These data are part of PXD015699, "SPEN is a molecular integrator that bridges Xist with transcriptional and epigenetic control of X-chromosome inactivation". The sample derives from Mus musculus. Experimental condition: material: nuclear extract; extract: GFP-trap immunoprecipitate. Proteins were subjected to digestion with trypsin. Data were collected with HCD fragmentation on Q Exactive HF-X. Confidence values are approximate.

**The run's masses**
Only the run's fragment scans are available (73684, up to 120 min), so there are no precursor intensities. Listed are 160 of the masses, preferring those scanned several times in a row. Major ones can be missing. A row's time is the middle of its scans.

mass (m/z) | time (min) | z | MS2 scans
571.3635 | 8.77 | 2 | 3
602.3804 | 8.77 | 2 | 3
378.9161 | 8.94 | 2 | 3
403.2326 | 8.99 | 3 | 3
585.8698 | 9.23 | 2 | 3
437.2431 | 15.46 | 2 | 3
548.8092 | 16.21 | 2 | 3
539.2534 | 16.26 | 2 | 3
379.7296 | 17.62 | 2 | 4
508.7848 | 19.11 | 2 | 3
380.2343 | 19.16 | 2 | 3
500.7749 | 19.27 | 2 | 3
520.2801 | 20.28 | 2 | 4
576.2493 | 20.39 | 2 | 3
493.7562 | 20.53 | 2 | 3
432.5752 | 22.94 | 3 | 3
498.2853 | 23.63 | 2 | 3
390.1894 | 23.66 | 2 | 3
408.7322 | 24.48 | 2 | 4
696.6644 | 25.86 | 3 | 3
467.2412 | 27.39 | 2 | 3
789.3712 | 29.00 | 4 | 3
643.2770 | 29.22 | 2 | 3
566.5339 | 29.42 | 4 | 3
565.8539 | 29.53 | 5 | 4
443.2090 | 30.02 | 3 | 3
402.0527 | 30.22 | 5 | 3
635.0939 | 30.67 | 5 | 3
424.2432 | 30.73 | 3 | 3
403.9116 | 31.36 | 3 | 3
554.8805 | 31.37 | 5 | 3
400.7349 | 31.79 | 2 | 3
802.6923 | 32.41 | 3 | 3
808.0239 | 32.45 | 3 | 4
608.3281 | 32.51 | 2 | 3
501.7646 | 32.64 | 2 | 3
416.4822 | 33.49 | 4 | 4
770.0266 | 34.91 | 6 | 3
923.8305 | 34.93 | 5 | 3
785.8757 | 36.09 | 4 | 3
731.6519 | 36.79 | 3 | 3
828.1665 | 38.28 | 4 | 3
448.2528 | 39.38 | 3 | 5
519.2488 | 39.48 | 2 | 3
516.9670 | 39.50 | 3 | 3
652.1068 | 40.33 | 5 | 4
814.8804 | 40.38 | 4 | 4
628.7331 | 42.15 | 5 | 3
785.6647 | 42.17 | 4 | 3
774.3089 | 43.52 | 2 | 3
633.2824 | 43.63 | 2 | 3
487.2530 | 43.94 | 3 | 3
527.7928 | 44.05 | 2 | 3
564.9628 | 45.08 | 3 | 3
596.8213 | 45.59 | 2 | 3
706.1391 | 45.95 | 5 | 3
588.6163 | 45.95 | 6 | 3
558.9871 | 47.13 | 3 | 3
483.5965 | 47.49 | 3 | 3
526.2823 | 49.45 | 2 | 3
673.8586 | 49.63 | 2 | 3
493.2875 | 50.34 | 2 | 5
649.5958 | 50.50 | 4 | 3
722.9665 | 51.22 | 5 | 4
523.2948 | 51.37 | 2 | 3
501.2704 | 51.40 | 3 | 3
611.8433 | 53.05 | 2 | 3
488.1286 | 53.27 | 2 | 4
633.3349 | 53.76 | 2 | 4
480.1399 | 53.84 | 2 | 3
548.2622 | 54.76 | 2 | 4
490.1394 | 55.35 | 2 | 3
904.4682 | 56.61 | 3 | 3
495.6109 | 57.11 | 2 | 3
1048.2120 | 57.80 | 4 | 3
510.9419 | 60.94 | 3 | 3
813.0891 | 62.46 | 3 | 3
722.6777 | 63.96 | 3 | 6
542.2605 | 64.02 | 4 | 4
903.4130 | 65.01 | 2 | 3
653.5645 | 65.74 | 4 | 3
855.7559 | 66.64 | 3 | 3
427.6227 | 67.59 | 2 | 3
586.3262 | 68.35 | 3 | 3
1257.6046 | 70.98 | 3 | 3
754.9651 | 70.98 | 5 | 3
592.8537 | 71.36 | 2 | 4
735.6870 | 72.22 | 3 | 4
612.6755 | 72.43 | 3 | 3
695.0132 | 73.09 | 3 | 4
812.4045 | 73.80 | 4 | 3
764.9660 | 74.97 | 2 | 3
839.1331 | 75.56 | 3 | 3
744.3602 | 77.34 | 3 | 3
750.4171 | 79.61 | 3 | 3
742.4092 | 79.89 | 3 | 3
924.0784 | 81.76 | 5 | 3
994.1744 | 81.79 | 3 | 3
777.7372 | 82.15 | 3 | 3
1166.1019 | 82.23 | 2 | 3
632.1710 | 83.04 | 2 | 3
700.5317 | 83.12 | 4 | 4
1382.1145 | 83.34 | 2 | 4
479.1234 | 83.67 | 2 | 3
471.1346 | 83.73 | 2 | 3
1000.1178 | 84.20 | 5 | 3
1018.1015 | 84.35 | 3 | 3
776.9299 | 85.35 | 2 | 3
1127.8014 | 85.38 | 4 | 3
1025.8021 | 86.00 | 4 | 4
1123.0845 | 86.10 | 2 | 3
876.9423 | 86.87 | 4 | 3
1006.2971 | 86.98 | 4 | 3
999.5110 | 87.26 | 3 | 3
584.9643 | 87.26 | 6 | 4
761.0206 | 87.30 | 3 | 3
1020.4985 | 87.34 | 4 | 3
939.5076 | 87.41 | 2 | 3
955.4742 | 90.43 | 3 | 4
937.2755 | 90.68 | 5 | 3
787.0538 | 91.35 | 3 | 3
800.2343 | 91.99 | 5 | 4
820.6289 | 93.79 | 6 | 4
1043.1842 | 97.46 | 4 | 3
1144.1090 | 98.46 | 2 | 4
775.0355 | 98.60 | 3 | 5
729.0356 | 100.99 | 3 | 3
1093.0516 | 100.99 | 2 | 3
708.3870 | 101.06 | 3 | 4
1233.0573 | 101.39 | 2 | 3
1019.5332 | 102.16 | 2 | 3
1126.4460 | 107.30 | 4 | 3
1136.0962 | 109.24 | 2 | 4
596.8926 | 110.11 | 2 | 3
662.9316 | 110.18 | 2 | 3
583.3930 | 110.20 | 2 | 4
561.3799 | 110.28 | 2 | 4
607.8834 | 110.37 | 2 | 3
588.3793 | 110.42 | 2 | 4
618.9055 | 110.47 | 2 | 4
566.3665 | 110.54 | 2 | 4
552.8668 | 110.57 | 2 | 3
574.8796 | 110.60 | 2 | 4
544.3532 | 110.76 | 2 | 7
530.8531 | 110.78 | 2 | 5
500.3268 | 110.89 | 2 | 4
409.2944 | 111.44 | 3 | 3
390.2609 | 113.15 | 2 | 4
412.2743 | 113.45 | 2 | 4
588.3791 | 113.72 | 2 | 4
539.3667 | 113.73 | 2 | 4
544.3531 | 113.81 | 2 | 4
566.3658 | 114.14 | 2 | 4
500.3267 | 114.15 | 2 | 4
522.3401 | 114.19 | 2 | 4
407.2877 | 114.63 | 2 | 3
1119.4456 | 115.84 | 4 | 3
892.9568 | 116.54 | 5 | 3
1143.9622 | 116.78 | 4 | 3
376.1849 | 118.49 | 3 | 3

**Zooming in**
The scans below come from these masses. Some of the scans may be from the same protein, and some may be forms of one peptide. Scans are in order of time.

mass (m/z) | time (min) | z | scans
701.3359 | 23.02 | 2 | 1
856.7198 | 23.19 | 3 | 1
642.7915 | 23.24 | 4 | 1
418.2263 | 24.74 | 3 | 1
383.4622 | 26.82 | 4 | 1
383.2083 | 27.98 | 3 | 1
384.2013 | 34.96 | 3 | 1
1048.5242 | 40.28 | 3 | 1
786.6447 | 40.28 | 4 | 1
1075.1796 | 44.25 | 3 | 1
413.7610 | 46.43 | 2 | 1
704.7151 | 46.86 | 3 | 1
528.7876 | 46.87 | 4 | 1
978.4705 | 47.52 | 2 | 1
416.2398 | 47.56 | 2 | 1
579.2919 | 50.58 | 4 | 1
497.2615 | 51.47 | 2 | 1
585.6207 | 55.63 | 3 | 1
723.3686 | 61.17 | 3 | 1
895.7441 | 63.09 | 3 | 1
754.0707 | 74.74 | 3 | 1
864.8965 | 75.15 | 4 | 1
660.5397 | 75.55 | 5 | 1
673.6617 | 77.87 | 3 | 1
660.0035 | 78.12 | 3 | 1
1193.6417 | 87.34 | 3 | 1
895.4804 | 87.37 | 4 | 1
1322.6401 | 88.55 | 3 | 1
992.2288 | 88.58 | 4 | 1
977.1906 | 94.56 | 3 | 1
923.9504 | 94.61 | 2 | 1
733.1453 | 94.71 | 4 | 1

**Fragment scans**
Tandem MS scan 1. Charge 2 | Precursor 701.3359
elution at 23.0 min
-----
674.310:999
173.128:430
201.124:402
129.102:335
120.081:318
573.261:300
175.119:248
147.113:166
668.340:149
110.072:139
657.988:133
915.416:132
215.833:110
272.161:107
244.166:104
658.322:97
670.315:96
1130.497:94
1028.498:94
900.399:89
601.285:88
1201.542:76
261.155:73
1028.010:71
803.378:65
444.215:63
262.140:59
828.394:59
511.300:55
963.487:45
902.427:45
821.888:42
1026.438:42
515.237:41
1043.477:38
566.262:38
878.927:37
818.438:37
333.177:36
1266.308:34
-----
What it could be:
* SLASQSSDDHLNK (very strong, 99%)
From: Nuclear envelope pore membrane protein POM 121 (Pom121, Q8K3Z9)
What each peak is: 147.11 y1; 261.16 y2; 511.30 y4; 828.39 y7; 915.42 y8; 1043.48 y9; 1130.50 y10; 1201.54 y11; 601.29 y11(2+); 201.12 b2; 272.16 b3; 129.10 y1-18; 1026.44 y9-17; 173.13 a2; 244.17 a3; 110.07 imm(H)

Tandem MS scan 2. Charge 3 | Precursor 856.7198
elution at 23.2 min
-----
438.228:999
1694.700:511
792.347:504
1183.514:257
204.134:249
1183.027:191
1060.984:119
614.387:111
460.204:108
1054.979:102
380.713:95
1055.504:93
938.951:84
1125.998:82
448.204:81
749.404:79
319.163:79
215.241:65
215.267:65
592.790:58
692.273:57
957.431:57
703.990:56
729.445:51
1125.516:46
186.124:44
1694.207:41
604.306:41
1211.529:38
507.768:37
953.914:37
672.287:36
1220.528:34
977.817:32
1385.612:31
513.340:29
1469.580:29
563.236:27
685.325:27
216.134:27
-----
What it could be:
* SKEDPDREARPETHLDEDEDGK (very strong, 99%)
From: DNA (cytosine-5)-methyltransferase 1 (Dnmt1, P13864)
What each peak is: 204.13 y2; 319.16 y3; 448.20 y4; 563.24 y5; 692.27 y6; 1054.98 y18(2+); 216.13 b2; 460.20 b4; 672.29 b6; 957.43 b8; 592.79 b10(2+); 938.95 b16(2+); 1060.98 b18(2+); 1125.52 b19(2+); 1183.03 b20(2+); 1211.53 b21(2+); 186.12 y2-18

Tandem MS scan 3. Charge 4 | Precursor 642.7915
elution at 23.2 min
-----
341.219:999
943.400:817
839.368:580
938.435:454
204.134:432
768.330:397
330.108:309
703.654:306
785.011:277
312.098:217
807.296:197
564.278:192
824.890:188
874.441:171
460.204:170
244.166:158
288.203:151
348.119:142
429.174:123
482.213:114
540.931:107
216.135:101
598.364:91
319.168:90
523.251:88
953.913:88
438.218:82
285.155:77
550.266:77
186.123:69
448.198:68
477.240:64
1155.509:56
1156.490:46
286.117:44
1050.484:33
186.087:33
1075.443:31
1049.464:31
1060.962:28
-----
The same neutral mass as scan 2, at another charge and at about the same time. Recurring here: scan 2's b2, b4, b18(2+), y2 and y4.
What it could be:
* SKEDPDREARPETHLDEDEDGK (strong, 90%)
From: DNA (cytosine-5)-methyltransferase 1 (Dnmt1, P13864)
What each peak is: 204.13 y2; 448.20 y4; 807.30 y7; 703.65 y18(3+); 785.01 y20(3+); 216.14 b2; 460.20 b4; 824.89 b14(2+); 550.27 b14(3+); 1060.96 b18(2+); 186.12 y2-18

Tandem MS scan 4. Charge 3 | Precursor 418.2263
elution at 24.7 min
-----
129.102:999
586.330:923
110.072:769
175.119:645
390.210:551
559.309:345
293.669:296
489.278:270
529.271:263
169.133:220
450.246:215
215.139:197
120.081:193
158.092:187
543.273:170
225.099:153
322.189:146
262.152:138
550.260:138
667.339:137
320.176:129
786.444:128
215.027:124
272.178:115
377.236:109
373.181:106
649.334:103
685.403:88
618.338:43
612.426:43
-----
What it could be:
* LESHTVPVQSR (very strong, 99%)
From: DNA (cytosine-5)-methyltransferase 1 (Dnmt1, P13864)
What each peak is: 175.12 y1; 262.15 y2; 390.21 y3; 489.28 y4; 586.33 y5; 293.67 y5(2+); 685.40 y6; 786.44 y7; 667.34 b6; 158.09 y1-17; 373.18 y3-17; 550.26 b5-18; 649.33 b6-18; 215.14 a2; 225.10 internal SH; 110.07 imm(H)

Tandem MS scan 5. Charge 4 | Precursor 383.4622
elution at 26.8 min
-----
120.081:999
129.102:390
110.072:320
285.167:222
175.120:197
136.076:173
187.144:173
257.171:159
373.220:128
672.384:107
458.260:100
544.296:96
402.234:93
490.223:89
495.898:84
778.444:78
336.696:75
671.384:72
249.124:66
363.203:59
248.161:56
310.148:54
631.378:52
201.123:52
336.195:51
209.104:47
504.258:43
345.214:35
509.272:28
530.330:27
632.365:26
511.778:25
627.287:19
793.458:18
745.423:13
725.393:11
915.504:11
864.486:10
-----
What it could be:
* QTTITAHFTKGPTK (very strong, 99%)
From: DNA (cytosine-5)-methyltransferase 1 (Dnmt1, P13864)
What each peak is: 248.16 y2; 345.21 y3; 402.23 y4; 530.33 y5; 631.38 y6; 778.44 y7; 915.50 y8; 458.26 y8(2+); 544.30 y10(2+); 363.20 y10(3+); 129.10 y1-18; 209.10 internal AH; 249.12 internal FT; 310.15 internal TAH; 110.07 imm(H); 120.08 imm(F)

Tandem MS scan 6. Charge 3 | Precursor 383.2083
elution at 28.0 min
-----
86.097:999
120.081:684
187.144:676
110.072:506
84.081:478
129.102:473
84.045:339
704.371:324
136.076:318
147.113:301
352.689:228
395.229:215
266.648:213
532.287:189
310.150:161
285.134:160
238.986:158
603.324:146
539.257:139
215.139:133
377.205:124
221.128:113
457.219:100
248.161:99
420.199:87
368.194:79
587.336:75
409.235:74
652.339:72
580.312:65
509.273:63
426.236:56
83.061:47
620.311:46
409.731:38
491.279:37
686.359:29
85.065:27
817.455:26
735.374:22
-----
Against scan 5, the neutral mass is about 383.22 Da lighter. Shared peaks include that scan's y2. Shifted by that mass, divided by the ion's charge: scan 5's y5 to 147.11 (y1 here), y7 to 395.23 (y3 here), y8 to 532.29 (y4 here), y8(2+) to 266.65 (y4(2+) here), y10(2+) to 352.69 (y6(2+) here).
What it could be:
* QTTITAHFTK (very strong, 99%)
From: DNA (cytosine-5)-methyltransferase 1 (Dnmt1, P13864)
What each peak is: 147.11 y1; 248.16 y2; 395.23 y3; 532.29 y4; 266.65 y4(2+); 603.32 y5; 704.37 y6; 352.69 y6(2+); 817.46 y7; 409.24 y7(2+); 129.10 y1-18; 686.36 y6-18; 426.24 b4-18; 735.37 b7-18; 368.19 b7-18(2+); 187.14 internal TI-28; 215.14 internal TI; 285.13 internal HF; 310.15 internal TAH; 457.22 internal TAHF; 84.05 imm(Q-17); 84.08 imm(K-17); 86.10 imm(L/I); 110.07 imm(H); 120.08 imm(F)

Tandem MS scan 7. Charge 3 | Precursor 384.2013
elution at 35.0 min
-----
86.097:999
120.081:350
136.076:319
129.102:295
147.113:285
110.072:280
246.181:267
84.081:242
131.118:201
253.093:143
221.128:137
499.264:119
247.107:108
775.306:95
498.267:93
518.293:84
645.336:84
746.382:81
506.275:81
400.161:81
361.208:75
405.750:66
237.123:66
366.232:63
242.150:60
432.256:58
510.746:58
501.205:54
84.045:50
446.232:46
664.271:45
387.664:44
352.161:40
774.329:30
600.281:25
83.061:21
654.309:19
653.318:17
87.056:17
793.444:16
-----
What it could be:
* LQYTFHDVK (very strong, 99%)
From: DNA (cytosine-5)-methyltransferase 1 (Dnmt1, P13864)
What each peak is: 147.11 y1; 246.18 y2; 361.21 y3; 498.27 y4; 645.34 y5; 746.38 y6; 242.15 b2; 129.10 y1-18; 510.75 y8-17(2+); 253.09 internal HD; 352.16 internal HDV; 400.16 internal FHD; 84.05 imm(Q-17); 84.08 imm(K-17); 86.10 imm(L/I); 110.07 imm(H); 120.08 imm(F); 136.08 imm(Y)

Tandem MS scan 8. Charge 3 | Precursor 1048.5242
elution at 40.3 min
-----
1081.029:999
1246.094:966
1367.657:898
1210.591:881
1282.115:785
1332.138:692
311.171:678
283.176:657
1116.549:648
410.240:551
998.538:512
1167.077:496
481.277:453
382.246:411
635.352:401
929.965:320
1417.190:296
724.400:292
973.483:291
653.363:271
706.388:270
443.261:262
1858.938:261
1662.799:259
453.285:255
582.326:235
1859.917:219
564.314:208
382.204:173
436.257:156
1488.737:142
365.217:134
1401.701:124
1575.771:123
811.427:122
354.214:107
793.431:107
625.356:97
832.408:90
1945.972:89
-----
What it could be:
* GGPVVATAASTAGGTSPVSSSSAASSPSSGRAPGAAK (strong, 90%)
From: Krueppel-like factor 16 (Klf16, P58334)
What each peak is: 443.26 y5; 998.54 y11; 1401.70 y16; 1488.74 y17; 1575.77 y18; 1662.80 y19; 1858.94 y21; 929.97 y21(2+); 1945.97 y22; 973.48 y22(2+); 1081.03 y25(2+); 1116.55 y26(2+); 1167.08 y27(2+); 1210.59 y28(2+); 1246.09 y29(2+); 1332.14 y31(2+); 1367.66 y32(2+); 1417.19 y33(2+); 311.17 b4; 410.24 b5; 481.28 b6; 582.33 b7; 653.36 b8; 724.40 b9; 811.43 b10; 564.31 b7-18; 635.35 b8-18; 706.39 b9-18; 793.43 b10-18; 283.18 a4; 382.25 a5; 453.29 a6

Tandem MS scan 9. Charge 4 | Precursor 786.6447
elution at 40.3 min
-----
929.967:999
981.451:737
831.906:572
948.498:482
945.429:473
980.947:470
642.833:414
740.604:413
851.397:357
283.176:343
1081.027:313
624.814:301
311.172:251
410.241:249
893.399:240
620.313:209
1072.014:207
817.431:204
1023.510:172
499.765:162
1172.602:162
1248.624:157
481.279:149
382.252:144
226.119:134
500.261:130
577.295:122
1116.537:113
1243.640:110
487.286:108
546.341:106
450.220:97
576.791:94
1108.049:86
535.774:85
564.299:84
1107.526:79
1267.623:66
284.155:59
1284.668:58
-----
The same neutral mass as scan 8, in a different charge state and at about the same time. The peaks in common include that scan's b4, b5, b6, y21(2+), y25(2+) and y26(2+).
What it could be:
* GGPVVATAASTAGGTSPVSSSSAASSPSSGRAPGAAK (strong, 90%)
From: Krueppel-like factor 16 (Klf16, P58334)
What each peak is: 1172.60 y13; 1243.64 y14; 831.91 y19(2+); 929.97 y21(2+); 620.31 y21(3+); 1081.03 y25(2+); 1116.54 y26(2+); 311.17 b4; 410.24 b5; 481.28 b6; 1072.01 y25-18(2+); 1267.62 b16-18; 283.18 a4; 226.12 internal APG

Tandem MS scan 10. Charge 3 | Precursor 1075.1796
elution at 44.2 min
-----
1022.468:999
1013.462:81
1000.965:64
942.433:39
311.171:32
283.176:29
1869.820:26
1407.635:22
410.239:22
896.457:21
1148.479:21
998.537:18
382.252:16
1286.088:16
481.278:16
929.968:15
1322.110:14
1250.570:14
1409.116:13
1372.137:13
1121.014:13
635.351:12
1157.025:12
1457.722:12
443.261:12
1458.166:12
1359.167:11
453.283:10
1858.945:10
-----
Relative to scan 8, the neutral mass is about 79.97 Da heavier. Recurring here: that scan's b4, b5, b6, y5, y11 and y21(2+). Moved by the same mass, divided by the ion's charge: that scan's y22(2+) to 1013.46, y25(2+) to 1121.01, y28(2+) to 1250.57, y29(2+) to 1286.09, y31(2+) to 1372.14.
What it could be:
* GGPVVATAASTAGGTS(ph)PVSSSSAASSPSSGRAPGAAK (moderate, 75%)
* anything else (very weak, 25%)
From: Krueppel-like factor 16 (Klf16, P58334), if the peptide is right
What each peak is: 443.26 y5; 998.54 y11; 929.97 y21(2+); 1013.46 y22(2+); 1121.01 y25(2+); 1250.57 y28(2+); 1286.09 y29(2+); 1372.14 y31(2+); 311.17 b4; 410.24 b5; 481.28 b6; 1457.72 y34-98(2+); 635.35 b8-18; 283.18 a4; 453.28 a6

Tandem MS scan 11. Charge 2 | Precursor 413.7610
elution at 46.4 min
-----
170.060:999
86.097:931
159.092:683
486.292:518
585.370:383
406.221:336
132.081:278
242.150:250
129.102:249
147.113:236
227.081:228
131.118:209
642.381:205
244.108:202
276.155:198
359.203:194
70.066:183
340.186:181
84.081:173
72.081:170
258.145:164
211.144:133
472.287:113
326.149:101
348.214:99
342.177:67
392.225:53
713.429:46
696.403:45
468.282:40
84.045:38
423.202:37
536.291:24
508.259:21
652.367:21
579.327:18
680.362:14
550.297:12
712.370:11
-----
What it could be:
* IQLLPSR (very strong, 98%)
From: Nuclear envelope pore membrane protein POM 121 (Pom121, Q8K3Z9)
What each peak is: 359.20 y3; 472.29 y4; 585.37 y5; 713.43 y6; 242.15 b2; 342.18 y3-17; 696.40 y6-17; 348.21 y6-18(2+); 70.07 imm(P); 84.05 imm(Q-17); 86.10 imm(L/I)

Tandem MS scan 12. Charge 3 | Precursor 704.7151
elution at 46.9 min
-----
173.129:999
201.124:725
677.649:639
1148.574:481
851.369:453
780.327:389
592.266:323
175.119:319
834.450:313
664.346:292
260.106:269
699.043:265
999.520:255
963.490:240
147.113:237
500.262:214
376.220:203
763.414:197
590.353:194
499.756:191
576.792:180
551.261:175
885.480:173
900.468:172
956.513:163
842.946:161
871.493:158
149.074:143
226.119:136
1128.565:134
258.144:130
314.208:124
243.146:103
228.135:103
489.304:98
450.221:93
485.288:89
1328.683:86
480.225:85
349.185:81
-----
What it could be:
* SLLNKDLSLENGTHTLTQK (very strong, 99%)
From: DNA (cytosine-5)-methyltransferase 1 (Dnmt1, P13864)
What each peak is: 147.11 y1; 376.22 y3; 489.30 y4; 590.35 y5; 885.48 y8; 999.52 y9; 500.26 y9(2+); 1128.57 y10; 1328.68 y12; 842.95 y15(2+); 956.51 y17(2+); 201.12 b2; 314.21 b3; 871.49 b8; 258.14 y2-17; 173.13 a2; 699.04 prec-17(3+); 228.14 internal LN; 243.15 internal NK

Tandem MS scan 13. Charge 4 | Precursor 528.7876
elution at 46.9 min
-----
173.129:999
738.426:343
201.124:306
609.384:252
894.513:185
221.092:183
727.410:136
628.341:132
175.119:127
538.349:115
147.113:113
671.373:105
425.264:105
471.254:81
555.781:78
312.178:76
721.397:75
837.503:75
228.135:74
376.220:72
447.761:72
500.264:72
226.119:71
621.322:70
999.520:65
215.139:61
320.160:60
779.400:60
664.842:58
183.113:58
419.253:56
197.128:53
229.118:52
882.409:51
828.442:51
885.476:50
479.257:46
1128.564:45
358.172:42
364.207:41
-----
The same neutral mass as scan 12, in a different charge state and at about the same time. Recurring here: that scan's b2, y1, y3, y8, y9, y9(2+) and y10.
What it could be:
* SLLNKDLSLENGTHTLTQK (very strong, 99%)
From: DNA (cytosine-5)-methyltransferase 1 (Dnmt1, P13864)
What each peak is: 147.11 y1; 376.22 y3; 727.41 y6; 364.21 y6(2+); 885.48 y8; 999.52 y9; 500.26 y9(2+); 1128.56 y10; 621.32 y11(2+); 664.84 y12(2+); 201.12 b2; 671.37 b6; 555.78 y10-18(2+); 183.11 b2-18; 173.13 a2; 197.13 internal TL-18; 215.14 internal TL; 228.14 internal LN; 229.12 internal DL; 358.17 internal NKD; 471.25 internal LNKD

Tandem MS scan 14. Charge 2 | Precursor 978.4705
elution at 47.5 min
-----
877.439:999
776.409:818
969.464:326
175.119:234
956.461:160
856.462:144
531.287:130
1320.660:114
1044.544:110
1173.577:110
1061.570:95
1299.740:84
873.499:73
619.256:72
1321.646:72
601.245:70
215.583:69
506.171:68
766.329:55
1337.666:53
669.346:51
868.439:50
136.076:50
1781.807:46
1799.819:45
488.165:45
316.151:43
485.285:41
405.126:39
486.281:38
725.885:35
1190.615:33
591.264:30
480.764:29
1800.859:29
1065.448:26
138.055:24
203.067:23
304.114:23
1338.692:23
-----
What it could be:
* SDSDTLFETSPSSVATRR (very strong, 99%)
From: a variant or close relative of DNA (cytosine-5)-methyltransferase 1 (Dnmt1, P13864)
What each peak is: 175.12 y1; 873.50 y8; 480.76 y9(2+); 1061.57 y10; 531.29 y10(2+); 1190.62 y11; 1337.67 y12; 669.35 y12(2+); 725.89 y13(2+); 776.41 y14(2+); 877.44 y16(2+); 203.07 b2; 405.13 b4; 506.17 b5; 619.26 b6; 766.33 b7; 1781.81 b17; 486.28 y4-17; 856.46 y8-17; 1044.54 y10-17; 1173.58 y11-17; 1320.66 y12-17; 868.44 y16-18(2+); 488.17 b5-18; 601.25 b6-18; 1065.45 b10-18; 591.26 a6; 969.46 prec-18(2+); 304.11 internal SDT

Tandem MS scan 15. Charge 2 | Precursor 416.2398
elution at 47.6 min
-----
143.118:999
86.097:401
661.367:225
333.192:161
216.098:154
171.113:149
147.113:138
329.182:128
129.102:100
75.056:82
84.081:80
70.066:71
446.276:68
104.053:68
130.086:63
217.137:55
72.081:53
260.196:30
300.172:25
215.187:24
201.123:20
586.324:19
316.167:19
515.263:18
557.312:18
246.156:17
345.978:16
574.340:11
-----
What it could be:
* GISQLWK (very strong, 99%)
From: Nuclear envelope pore membrane protein POM 121 (Pom121, Q8K3Z9)
What each peak is: 147.11 y1; 333.19 y2; 446.28 y3; 574.34 y4; 661.37 y5; 171.11 b2; 129.10 y1-18; 130.09 y1-17; 316.17 y2-17; 557.31 y4-17; 143.12 a2; 201.12 internal IS; 216.10 internal SQ; 300.17 internal LW; 329.18 internal ISQ; 515.26 internal SQLW; 84.08 imm(K-17); 86.10 imm(L/I)

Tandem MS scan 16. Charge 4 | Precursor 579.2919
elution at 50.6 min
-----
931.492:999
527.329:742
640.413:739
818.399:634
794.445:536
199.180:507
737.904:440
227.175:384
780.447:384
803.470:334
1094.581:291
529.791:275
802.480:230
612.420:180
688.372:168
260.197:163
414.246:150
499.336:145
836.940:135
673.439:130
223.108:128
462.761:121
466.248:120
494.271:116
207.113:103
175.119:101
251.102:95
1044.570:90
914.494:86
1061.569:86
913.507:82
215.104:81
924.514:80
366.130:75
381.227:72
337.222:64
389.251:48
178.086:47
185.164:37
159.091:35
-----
What it could be:
* YSDYIKGSNLDAPEPYRIGR (strong, 90%)
From: DNA (cytosine-5)-methyltransferase 1 (Dnmt1, P13864)
What each peak is: 175.12 y1; 381.23 y6(2+); 494.27 y8(2+); 529.79 y9(2+); 836.94 y15(2+); 251.10 b2; 366.13 b3; 223.11 a2
Looks chimeric with: RISGLIYEETRGVLK (3+), giving 260.20 y2; 414.25 b4; 527.33 b5; 640.41 b6; 673.44 y6; 802.48 y7; 1061.57 b9; 1094.58 y9

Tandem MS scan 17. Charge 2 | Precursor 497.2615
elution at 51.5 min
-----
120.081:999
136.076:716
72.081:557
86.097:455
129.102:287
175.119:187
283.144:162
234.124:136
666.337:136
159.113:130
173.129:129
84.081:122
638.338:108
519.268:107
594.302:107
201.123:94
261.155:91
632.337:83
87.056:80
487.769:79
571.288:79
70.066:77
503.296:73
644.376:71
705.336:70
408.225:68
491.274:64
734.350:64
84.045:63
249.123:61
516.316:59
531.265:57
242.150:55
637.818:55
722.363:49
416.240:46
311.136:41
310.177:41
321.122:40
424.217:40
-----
What it could be:
* ASLQWFNK (very strong, 99%)
From: Nuclear envelope pore membrane protein POM 121 (Pom121, Q8K3Z9)
What each peak is: 261.16 y2; 408.23 y3; 594.30 y4; 722.36 y5; 129.10 y1-18; 705.34 y5-17; 84.05 imm(Q-17); 84.08 imm(K-17); 86.10 imm(L/I); 87.06 imm(N); 120.08 imm(F)

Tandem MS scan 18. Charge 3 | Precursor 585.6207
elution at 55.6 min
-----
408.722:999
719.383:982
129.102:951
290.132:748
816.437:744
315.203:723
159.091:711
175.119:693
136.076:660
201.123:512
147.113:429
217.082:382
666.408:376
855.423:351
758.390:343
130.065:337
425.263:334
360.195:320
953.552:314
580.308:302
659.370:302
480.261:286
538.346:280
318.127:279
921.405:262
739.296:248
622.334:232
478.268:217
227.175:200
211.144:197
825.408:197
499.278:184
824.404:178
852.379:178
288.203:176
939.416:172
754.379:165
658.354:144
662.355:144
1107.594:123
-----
What it could be:
* DLGSHDNLSPPFVNSR (strong, 90%)
From: Transcription factor 4 (Tcf4, Q60722)
What each peak is: 175.12 y1; 622.33 y5; 719.38 y6; 360.20 y6(2+); 816.44 y7; 408.72 y7(2+); 739.30 b7; 852.38 b8; 939.42 b9; 921.41 b9-18; 201.12 a2

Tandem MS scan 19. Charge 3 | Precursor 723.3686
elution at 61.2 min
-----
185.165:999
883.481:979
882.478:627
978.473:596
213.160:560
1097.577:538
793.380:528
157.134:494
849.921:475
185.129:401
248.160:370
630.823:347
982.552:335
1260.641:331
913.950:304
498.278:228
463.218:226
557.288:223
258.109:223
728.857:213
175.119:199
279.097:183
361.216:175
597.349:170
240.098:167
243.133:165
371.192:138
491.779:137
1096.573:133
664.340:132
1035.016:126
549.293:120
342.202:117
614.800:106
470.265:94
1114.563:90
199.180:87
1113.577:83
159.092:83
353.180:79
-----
What it could be:
* VLEQIEEVDGRVYCSSITK (very strong, 99%)
From: DNA (cytosine-5)-methyltransferase 1 (Dnmt1, P13864)
What each peak is: 248.16 y2; 1113.58 y10; 557.29 y10(2+); 614.80 y11(2+); 664.34 y12(2+); 728.86 y13(2+); 793.38 y14(2+); 849.92 y15(2+); 913.95 y16(2+); 978.47 y17(2+); 1035.02 y18(2+); 213.16 b2; 342.20 b3; 470.27 b4; 185.17 a2; 240.10 internal EQ-18; 243.13 internal LE; 258.11 internal EQ; 353.18 internal LEQ-18; 371.19 internal LEQ
Looks chimeric with: ALYDVGDIVHSVR (2+), giving 175.12 y1; 185.13 b2; 361.22 y3; 463.22 b4; 498.28 y4; 597.35 y5; 882.48 y8; 1096.57 y10

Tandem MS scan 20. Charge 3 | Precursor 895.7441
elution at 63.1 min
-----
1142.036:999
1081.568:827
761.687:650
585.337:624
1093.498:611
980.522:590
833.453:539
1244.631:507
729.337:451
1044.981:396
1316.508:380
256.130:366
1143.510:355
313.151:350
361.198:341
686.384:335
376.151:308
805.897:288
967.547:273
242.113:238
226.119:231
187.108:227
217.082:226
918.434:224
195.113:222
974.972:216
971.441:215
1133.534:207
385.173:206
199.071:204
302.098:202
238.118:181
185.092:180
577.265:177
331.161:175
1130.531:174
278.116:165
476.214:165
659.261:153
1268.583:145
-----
What it could be:
* VSSEPPPLSLAGPHPGMGDAANHMGQM (strong, 90%)
From: Transcription factor 4 (Tcf4, Q60722)
What each peak is: 278.12 y2; 1316.51 y13; 1044.98 y21(2+); 1093.50 y22(2+); 1142.04 y23(2+); 187.11 b2; 1268.58 b26(2+); 1133.53 y23-17(2+); 256.13 b3-18; 385.17 b4-18; 226.12 internal AGP

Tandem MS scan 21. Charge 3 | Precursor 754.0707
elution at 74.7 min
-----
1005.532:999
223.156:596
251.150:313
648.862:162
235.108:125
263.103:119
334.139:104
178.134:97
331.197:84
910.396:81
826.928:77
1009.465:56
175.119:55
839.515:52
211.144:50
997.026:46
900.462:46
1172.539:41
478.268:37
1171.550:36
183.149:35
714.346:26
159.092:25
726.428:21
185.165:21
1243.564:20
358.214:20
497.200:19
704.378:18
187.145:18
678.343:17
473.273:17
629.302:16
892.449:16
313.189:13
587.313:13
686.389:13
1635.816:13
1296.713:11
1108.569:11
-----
What it could be:
* HIPLFPGSDWRDLPNIQVR (strong, 90%)
From: DNA (cytosine-5)-methyltransferase 1 (Dnmt1, P13864)
What each peak is: 175.12 y1; 726.43 y6; 839.52 y7; 1296.71 y10; 648.86 y10(2+); 826.93 y14(2+); 900.46 y15(2+); 1005.53 y17(2+); 251.15 b2; 1635.82 y14-17; 997.03 y17-17(2+); 223.16 a2; 183.15 internal IP-28; 211.14 internal IP; 358.21 internal PLF; 159.09 imm(W)
Looks chimeric with: DFAYVCEAEFPSK (2+), giving 263.10 b2; 331.20 y3; 334.14 b3; 478.27 y4; 497.20 b4; 678.34 y6; 910.40 y8; 1009.47 y9; 1243.56 y11

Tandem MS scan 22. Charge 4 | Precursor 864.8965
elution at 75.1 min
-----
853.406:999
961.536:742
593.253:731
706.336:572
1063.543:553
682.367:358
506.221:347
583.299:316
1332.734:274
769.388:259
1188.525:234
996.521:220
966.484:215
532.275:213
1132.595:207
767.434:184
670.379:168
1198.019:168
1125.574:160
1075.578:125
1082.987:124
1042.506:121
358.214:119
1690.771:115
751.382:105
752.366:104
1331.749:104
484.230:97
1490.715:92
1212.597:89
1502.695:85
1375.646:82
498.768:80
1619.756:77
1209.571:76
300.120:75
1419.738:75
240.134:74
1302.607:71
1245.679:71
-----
What it could be:
* HAQFVVSQVESYDEAKDDDETPIFLSPCMR (very strong, 99%)
From: DNA (cytosine-5)-methyltransferase 1 (Dnmt1, P13864)
What each peak is: 506.22 y4; 593.25 y5; 706.34 y6; 853.41 y7; 966.48 y8; 1063.54 y9; 532.28 y9(2+); 484.23 b4; 583.30 b5; 682.37 b6; 769.39 b7; 996.52 b9; 498.77 b9(2+); 1125.57 b10; 1212.60 b11; 1375.65 b12; 1619.76 b14; 1690.77 b15; 1302.61 b23(2+); 751.38 b7-18; 752.37 b7-17; 1188.53 b21-18(2+); 358.21 internal PIF

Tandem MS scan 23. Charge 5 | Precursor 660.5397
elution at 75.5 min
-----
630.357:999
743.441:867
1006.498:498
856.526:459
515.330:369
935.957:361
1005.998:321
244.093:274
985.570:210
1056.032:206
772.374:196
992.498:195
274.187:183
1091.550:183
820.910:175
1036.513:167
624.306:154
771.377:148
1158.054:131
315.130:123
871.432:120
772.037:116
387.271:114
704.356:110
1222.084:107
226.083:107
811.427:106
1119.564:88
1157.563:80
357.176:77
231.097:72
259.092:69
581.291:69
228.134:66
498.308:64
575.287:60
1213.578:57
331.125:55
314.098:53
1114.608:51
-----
What it could be:
* TDKPRLEDKDDLDVTELSNEELLDQLVR (strong, 90%)
From: Lamina-associated polypeptide 2, isoforms beta/delta/epsilon/gamma (Tmpo, Q61029)
What each peak is: 274.19 y2; 387.27 y3; 515.33 y4; 630.36 y5; 743.44 y6; 856.53 y7; 985.57 y8; 1114.61 y9; 771.38 b13(2+); 820.91 b14(2+); 871.43 b15(2+); 581.29 b15(3+); 935.96 b16(2+); 624.31 b16(3+); 992.50 b17(2+); 1157.56 b20(2+); 772.04 b20(3+); 1222.08 b21(2+); 498.31 y4-17; 226.08 internal NE-18; 231.10 internal TE; 244.09 internal NE; 259.09 internal EE; 331.13 internal SNE; 357.18 internal LDQ; 772.37 b20(3+) isotope

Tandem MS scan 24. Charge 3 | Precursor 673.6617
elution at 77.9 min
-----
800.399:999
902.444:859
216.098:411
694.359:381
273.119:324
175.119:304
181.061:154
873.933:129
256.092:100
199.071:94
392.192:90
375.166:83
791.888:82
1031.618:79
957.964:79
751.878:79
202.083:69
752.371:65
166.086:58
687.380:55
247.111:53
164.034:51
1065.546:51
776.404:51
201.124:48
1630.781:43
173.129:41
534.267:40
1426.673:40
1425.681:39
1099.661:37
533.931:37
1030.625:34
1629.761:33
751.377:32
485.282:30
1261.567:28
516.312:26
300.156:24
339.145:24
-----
What it could be:
* SQGFPDSYRFFGNILDR (very strong, 99%)
From: DNA (cytosine-5)-methyltransferase 1 (Dnmt1, P13864)
What each peak is: 175.12 y1; 516.31 y4; 687.38 y6; 694.36 y11(2+); 751.88 y12(2+); 800.40 y13(2+); 873.93 y14(2+); 902.44 y15(2+); 216.10 b2; 273.12 b3; 791.89 y13-17(2+); 957.96 y16-17(2+); 199.07 b2-17; 256.09 b3-17

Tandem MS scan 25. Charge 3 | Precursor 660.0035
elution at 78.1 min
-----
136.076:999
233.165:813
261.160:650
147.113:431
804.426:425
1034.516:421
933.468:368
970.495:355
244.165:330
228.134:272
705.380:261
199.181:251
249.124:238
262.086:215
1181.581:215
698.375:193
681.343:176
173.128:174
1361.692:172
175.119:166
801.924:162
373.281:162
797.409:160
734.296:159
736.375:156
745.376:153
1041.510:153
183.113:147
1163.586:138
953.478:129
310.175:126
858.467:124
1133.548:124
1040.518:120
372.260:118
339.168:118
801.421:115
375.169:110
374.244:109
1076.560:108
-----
What it could be:
* LNNPGTTVFTEDCNVLLK (strong, 90%)
From: DNA (cytosine-5)-methyltransferase 1 (Dnmt1, P13864)
What each peak is: 147.11 y1; 373.28 y3; 804.43 y7; 933.47 y8; 1034.52 y9; 1181.58 y10; 228.13 b2; 797.41 b8; 1163.59 y10-18

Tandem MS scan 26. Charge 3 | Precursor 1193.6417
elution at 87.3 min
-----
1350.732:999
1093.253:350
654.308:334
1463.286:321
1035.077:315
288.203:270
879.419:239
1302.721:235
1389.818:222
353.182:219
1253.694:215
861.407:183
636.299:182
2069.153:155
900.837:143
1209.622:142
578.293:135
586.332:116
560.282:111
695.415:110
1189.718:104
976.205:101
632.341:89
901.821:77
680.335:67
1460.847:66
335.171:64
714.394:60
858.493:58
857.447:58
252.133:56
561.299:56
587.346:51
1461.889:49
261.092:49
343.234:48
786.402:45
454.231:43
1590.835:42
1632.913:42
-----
What it could be:
* EATPPGTPGAPPPPATAPGPGGATAAPHLLAASILADLR (strong, 90%)
From: Krueppel-like factor 16 (Klf16, P58334)
What each peak is: 288.20 y2; 587.35 y5; 858.49 y8; 1389.82 y13; 695.42 y13(2+); 1460.85 y14; 1632.91 y16; 2069.15 y22; 1035.08 y22(2+); 1253.69 y27(2+); 1350.73 y29(2+); 1463.29 y32(2+); 1590.84 y35(2+); 1093.25 y36(3+); 654.31 b7; 879.42 b10; 636.30 b7-18; 861.41 b10-18; 252.13 internal PPG; 353.18 internal TPPG; 561.30 internal PPPPAT

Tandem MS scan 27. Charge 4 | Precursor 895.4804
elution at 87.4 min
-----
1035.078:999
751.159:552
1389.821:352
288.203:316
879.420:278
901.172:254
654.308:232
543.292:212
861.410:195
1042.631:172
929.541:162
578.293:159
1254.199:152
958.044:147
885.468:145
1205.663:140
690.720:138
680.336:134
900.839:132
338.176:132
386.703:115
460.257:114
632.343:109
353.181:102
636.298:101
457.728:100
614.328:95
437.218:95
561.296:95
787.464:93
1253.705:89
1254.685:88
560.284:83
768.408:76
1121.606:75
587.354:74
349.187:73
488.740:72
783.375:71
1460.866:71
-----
Same neutral mass as scan 26, at another charge and at about the same time. The peaks in common include that scan's b7, b10, y2, y5, y13, y14, y22(2+) and y27(2+).
What it could be:
* EATPPGTPGAPPPPATAPGPGGATAAPHLLAASILADLR (strong, 90%)
From: Krueppel-like factor 16 (Klf16, P58334)
What each peak is: 288.20 y2; 587.35 y5; 787.46 y7; 929.54 y9; 1042.63 y10; 1389.82 y13; 1460.87 y14; 958.04 y20(2+); 1035.08 y22(2+); 1253.71 y27(2+); 900.84 y29(3+); 654.31 b7; 879.42 b10; 636.30 b7-18; 861.41 b10-18; 353.18 internal TPPG; 460.26 internal PPPPA; 901.17 y29(3+) isotope; 1254.20 y27(2+) isotope

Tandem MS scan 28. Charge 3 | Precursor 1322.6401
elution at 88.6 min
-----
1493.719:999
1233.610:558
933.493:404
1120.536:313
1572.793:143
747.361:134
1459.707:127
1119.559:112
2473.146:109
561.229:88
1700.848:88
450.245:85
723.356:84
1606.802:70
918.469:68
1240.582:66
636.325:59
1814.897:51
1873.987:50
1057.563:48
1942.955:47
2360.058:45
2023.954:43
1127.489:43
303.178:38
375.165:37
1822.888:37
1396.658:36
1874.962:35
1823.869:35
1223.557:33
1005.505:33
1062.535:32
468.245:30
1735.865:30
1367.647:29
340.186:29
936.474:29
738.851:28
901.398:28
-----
What it could be:
* TITVRDTMSDLPEIQNGASNSEIPYNGEPLSWFQR (very strong, 98%)
From: DNA (cytosine-5)-methyltransferase 1 (Dnmt1, P13864)
What each peak is: 303.18 y2; 450.25 y3; 636.33 y4; 723.36 y5; 933.49 y7; 1062.54 y8; 1119.56 y9; 1396.66 y11; 1493.72 y12; 747.36 y12(2+); 1606.80 y13; 1822.89 y15; 2023.95 y17; 918.47 b8; 1005.51 b9; 1120.54 b10; 1233.61 b11; 1459.71 b13; 1572.79 b14; 1700.85 b15; 1814.90 b16; 1942.96 b18; 738.85 y12-17(2+); 1823.87 b33-17(2+); 340.19 internal LPE; 375.17 internal PYN; 468.25 internal PEIQ; 561.23 internal PYNGE

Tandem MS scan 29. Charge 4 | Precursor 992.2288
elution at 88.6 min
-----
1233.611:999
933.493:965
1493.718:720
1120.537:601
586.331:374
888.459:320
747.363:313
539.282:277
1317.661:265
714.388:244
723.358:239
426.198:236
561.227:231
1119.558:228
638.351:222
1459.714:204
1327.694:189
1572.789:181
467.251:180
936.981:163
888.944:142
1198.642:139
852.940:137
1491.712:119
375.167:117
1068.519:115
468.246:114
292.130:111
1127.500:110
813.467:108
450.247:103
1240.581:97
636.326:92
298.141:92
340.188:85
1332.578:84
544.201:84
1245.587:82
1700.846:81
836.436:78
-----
Same neutral mass as scan 28, at another charge and at about the same time. Shared peaks include scan 28's b15, y3, y4, y5, y7, y9, y12 and y12(2+).
What it could be:
* TITVRDTMSDLPEIQNGASNSEIPYNGEPLSWFQR (strong, 90%)
From: DNA (cytosine-5)-methyltransferase 1 (Dnmt1, P13864)
What each peak is: 450.25 y3; 636.33 y4; 723.36 y5; 836.44 y6; 933.49 y7; 467.25 y7(2+); 1119.56 y9; 1493.72 y12; 747.36 y12(2+); 1120.54 b10; 1233.61 b11; 1459.71 b13; 1572.79 b14; 1700.85 b15; 1245.59 y22-17(2+); 340.19 internal LPE; 375.17 internal PYN; 468.25 internal PEIQ; 561.23 internal PYNGE

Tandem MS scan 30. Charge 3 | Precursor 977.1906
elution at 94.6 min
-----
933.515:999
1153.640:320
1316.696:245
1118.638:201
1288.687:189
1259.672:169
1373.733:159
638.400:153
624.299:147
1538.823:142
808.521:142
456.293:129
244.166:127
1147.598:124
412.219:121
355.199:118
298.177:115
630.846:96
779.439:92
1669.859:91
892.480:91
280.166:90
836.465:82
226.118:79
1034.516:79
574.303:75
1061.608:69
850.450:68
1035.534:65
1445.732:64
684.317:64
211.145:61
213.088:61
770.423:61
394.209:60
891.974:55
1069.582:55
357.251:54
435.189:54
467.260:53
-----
What it could be:
* SPLGGPDPAELLLMGSYLGKPGPPEPALR (very strong, 99%)
From: Nuclear envelope pore membrane protein POM 121 (Pom121, Q8K3Z9)
What each peak is: 456.29 y4; 779.44 y7; 836.47 y8; 933.52 y9; 467.26 y9(2+); 1061.61 y10; 1118.64 y11; 1538.82 y15; 1669.86 y16; 891.97 y17(2+); 1069.58 y20(2+); 1153.64 y22(2+); 1259.67 y24(2+); 1316.70 y26(2+); 298.18 b3; 355.20 b4; 412.22 b5; 624.30 b7; 1034.52 b11; 1147.60 b12; 280.17 b3-18; 394.21 b5-18; 211.15 internal PL; 213.09 internal PD; 892.48 y17(2+) isotope

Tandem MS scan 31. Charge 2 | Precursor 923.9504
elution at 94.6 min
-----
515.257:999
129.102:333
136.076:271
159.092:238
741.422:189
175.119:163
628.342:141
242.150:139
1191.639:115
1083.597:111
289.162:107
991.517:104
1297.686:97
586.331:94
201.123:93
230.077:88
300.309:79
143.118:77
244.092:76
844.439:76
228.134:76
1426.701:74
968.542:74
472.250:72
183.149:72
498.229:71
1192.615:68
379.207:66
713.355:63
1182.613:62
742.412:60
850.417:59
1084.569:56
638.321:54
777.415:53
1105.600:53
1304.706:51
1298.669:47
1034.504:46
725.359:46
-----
What it could be:
* FSWEDVDNILIPENR (very strong, 99%)
From: Bromodomain and PHD finger-containing protein 3 (Brpf3, B2KF05)
What each peak is: 175.12 y1; 289.16 y2; 515.26 y4; 628.34 y5; 741.42 y6; 968.54 y8; 1083.60 y9; 1297.69 y11; 1426.70 y12; 850.42 y14(2+); 498.23 y4-17; 228.13 internal NI; 230.08 internal DN; 244.09 internal EN; 159.09 imm(W)

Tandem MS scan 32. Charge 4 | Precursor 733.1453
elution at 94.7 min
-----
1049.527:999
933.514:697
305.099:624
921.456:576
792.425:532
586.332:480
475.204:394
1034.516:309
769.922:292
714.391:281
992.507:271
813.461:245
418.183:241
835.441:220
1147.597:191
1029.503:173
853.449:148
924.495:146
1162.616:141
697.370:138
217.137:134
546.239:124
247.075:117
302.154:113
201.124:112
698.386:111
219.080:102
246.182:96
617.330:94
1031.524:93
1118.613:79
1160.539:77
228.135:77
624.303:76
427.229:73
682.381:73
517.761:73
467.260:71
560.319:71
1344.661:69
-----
Same neutral mass as scan 30, at another charge and at about the same time. The peaks in common include that scan's b7, b11, b12, y9, y9(2+) and y11.
What it could be:
* SPLGGPDPAELLLMGSYLGKPGPPEPALR (strong, 90%)
From: Nuclear envelope pore membrane protein POM 121 (Pom121, Q8K3Z9)
What each peak is: 682.38 y6; 933.51 y9; 467.26 y9(2+); 1118.61 y11; 769.92 y15(2+); 835.44 y16(2+); 624.30 b7; 1034.52 b11; 1147.60 b12; 228.14 internal LGG; 302.15 internal LMG
Looks chimeric with: RLEEALMADMLAHVEELAR (3+), giving 853.45 y7; 924.50 y8; 1029.50 b9; 1160.54 b10; 1344.66 b12

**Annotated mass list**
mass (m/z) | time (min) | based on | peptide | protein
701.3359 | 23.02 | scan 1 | SLASQSSDDHLNK | Pom121
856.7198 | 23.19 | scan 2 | SKEDPDREARPETHLDEDEDGK | Dnmt1
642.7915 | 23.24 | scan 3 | SKEDPDREARPETHLDEDEDGK | Dnmt1
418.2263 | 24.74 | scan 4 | LESHTVPVQSR | Dnmt1
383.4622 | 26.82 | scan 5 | QTTITAHFTKGPTK | Dnmt1
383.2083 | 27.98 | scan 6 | QTTITAHFTK | Dnmt1
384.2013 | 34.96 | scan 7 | LQYTFHDVK | Dnmt1
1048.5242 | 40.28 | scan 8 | GGPVVATAASTAGGTSPVSSSSAASSPSSGRAPGAAK | Klf16
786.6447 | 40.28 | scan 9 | GGPVVATAASTAGGTSPVSSSSAASSPSSGRAPGAAK | Klf16
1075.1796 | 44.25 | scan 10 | GGPVVATAASTAGGTS(ph)PVSSSSAASSPSSGRAPGAAK (uncertain) | Klf16, if the peptide is right
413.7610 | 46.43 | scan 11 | IQLLPSR | Pom121
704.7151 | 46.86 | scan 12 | SLLNKDLSLENGTHTLTQK | Dnmt1
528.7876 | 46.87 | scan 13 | SLLNKDLSLENGTHTLTQK | Dnmt1
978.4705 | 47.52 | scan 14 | SDSDTLFETSPSSVATRR | a variant or close relative of Dnmt1
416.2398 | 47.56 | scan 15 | GISQLWK | Pom121
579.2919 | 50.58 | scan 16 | YSDYIKGSNLDAPEPYRIGR | Dnmt1
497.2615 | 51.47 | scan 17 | ASLQWFNK | Pom121
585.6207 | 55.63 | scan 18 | DLGSHDNLSPPFVNSR | Tcf4
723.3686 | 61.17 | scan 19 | VLEQIEEVDGRVYCSSITK | Dnmt1
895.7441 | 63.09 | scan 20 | VSSEPPPLSLAGPHPGMGDAANHMGQM | Tcf4
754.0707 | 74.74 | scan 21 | HIPLFPGSDWRDLPNIQVR | Dnmt1
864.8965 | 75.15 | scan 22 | HAQFVVSQVESYDEAKDDDETPIFLSPCMR | Dnmt1
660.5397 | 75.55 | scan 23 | TDKPRLEDKDDLDVTELSNEELLDQLVR | Tmpo
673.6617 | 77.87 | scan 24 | SQGFPDSYRFFGNILDR | Dnmt1
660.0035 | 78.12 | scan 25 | LNNPGTTVFTEDCNVLLK | Dnmt1
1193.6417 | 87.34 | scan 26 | EATPPGTPGAPPPPATAPGPGGATAAPHLLAASILADLR | Klf16
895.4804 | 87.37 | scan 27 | EATPPGTPGAPPPPATAPGPGGATAAPHLLAASILADLR | Klf16
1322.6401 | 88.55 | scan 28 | TITVRDTMSDLPEIQNGASNSEIPYNGEPLSWFQR | Dnmt1
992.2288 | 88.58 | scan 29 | TITVRDTMSDLPEIQNGASNSEIPYNGEPLSWFQR | Dnmt1
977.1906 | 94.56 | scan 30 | SPLGGPDPAELLLMGSYLGKPGPPEPALR | Pom121
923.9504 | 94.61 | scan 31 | FSWEDVDNILIPENR | Brpf3
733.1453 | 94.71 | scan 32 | SPLGGPDPAELLLMGSYLGKPGPPEPALR | Pom121

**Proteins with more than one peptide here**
- Scans 1, 11, 15, 17, 30 and 32: 5 peptides of Nuclear envelope pore membrane protein POM 121 (Pom121, Q8K3Z9). These scans cover residues 116-144, 349-361, 396-402, 483-489 and 517-524 of its 1200 residues.
- Scans 2, 3, 4, 5, 6, 7, 12, 13, 14, 16, 19, 21, 22, 24, 25, 28 and 29: 14 peptides of DNA (cytosine-5)-methyltransferase 1 (Dnmt1, P13864) or of its close relatives.
- Scans 8, 9, 26 and 27: 2 peptides of Krueppel-like factor 16 (Klf16, P58334). These scans cover residues 49-124 of its 251 residues. Scan 10 may belong here too.
- Scans 18 and 20: 2 peptides of Transcription factor 4 (Tcf4, Q60722). These scans cover residues 84-99 and 644-670 of its 670 residues.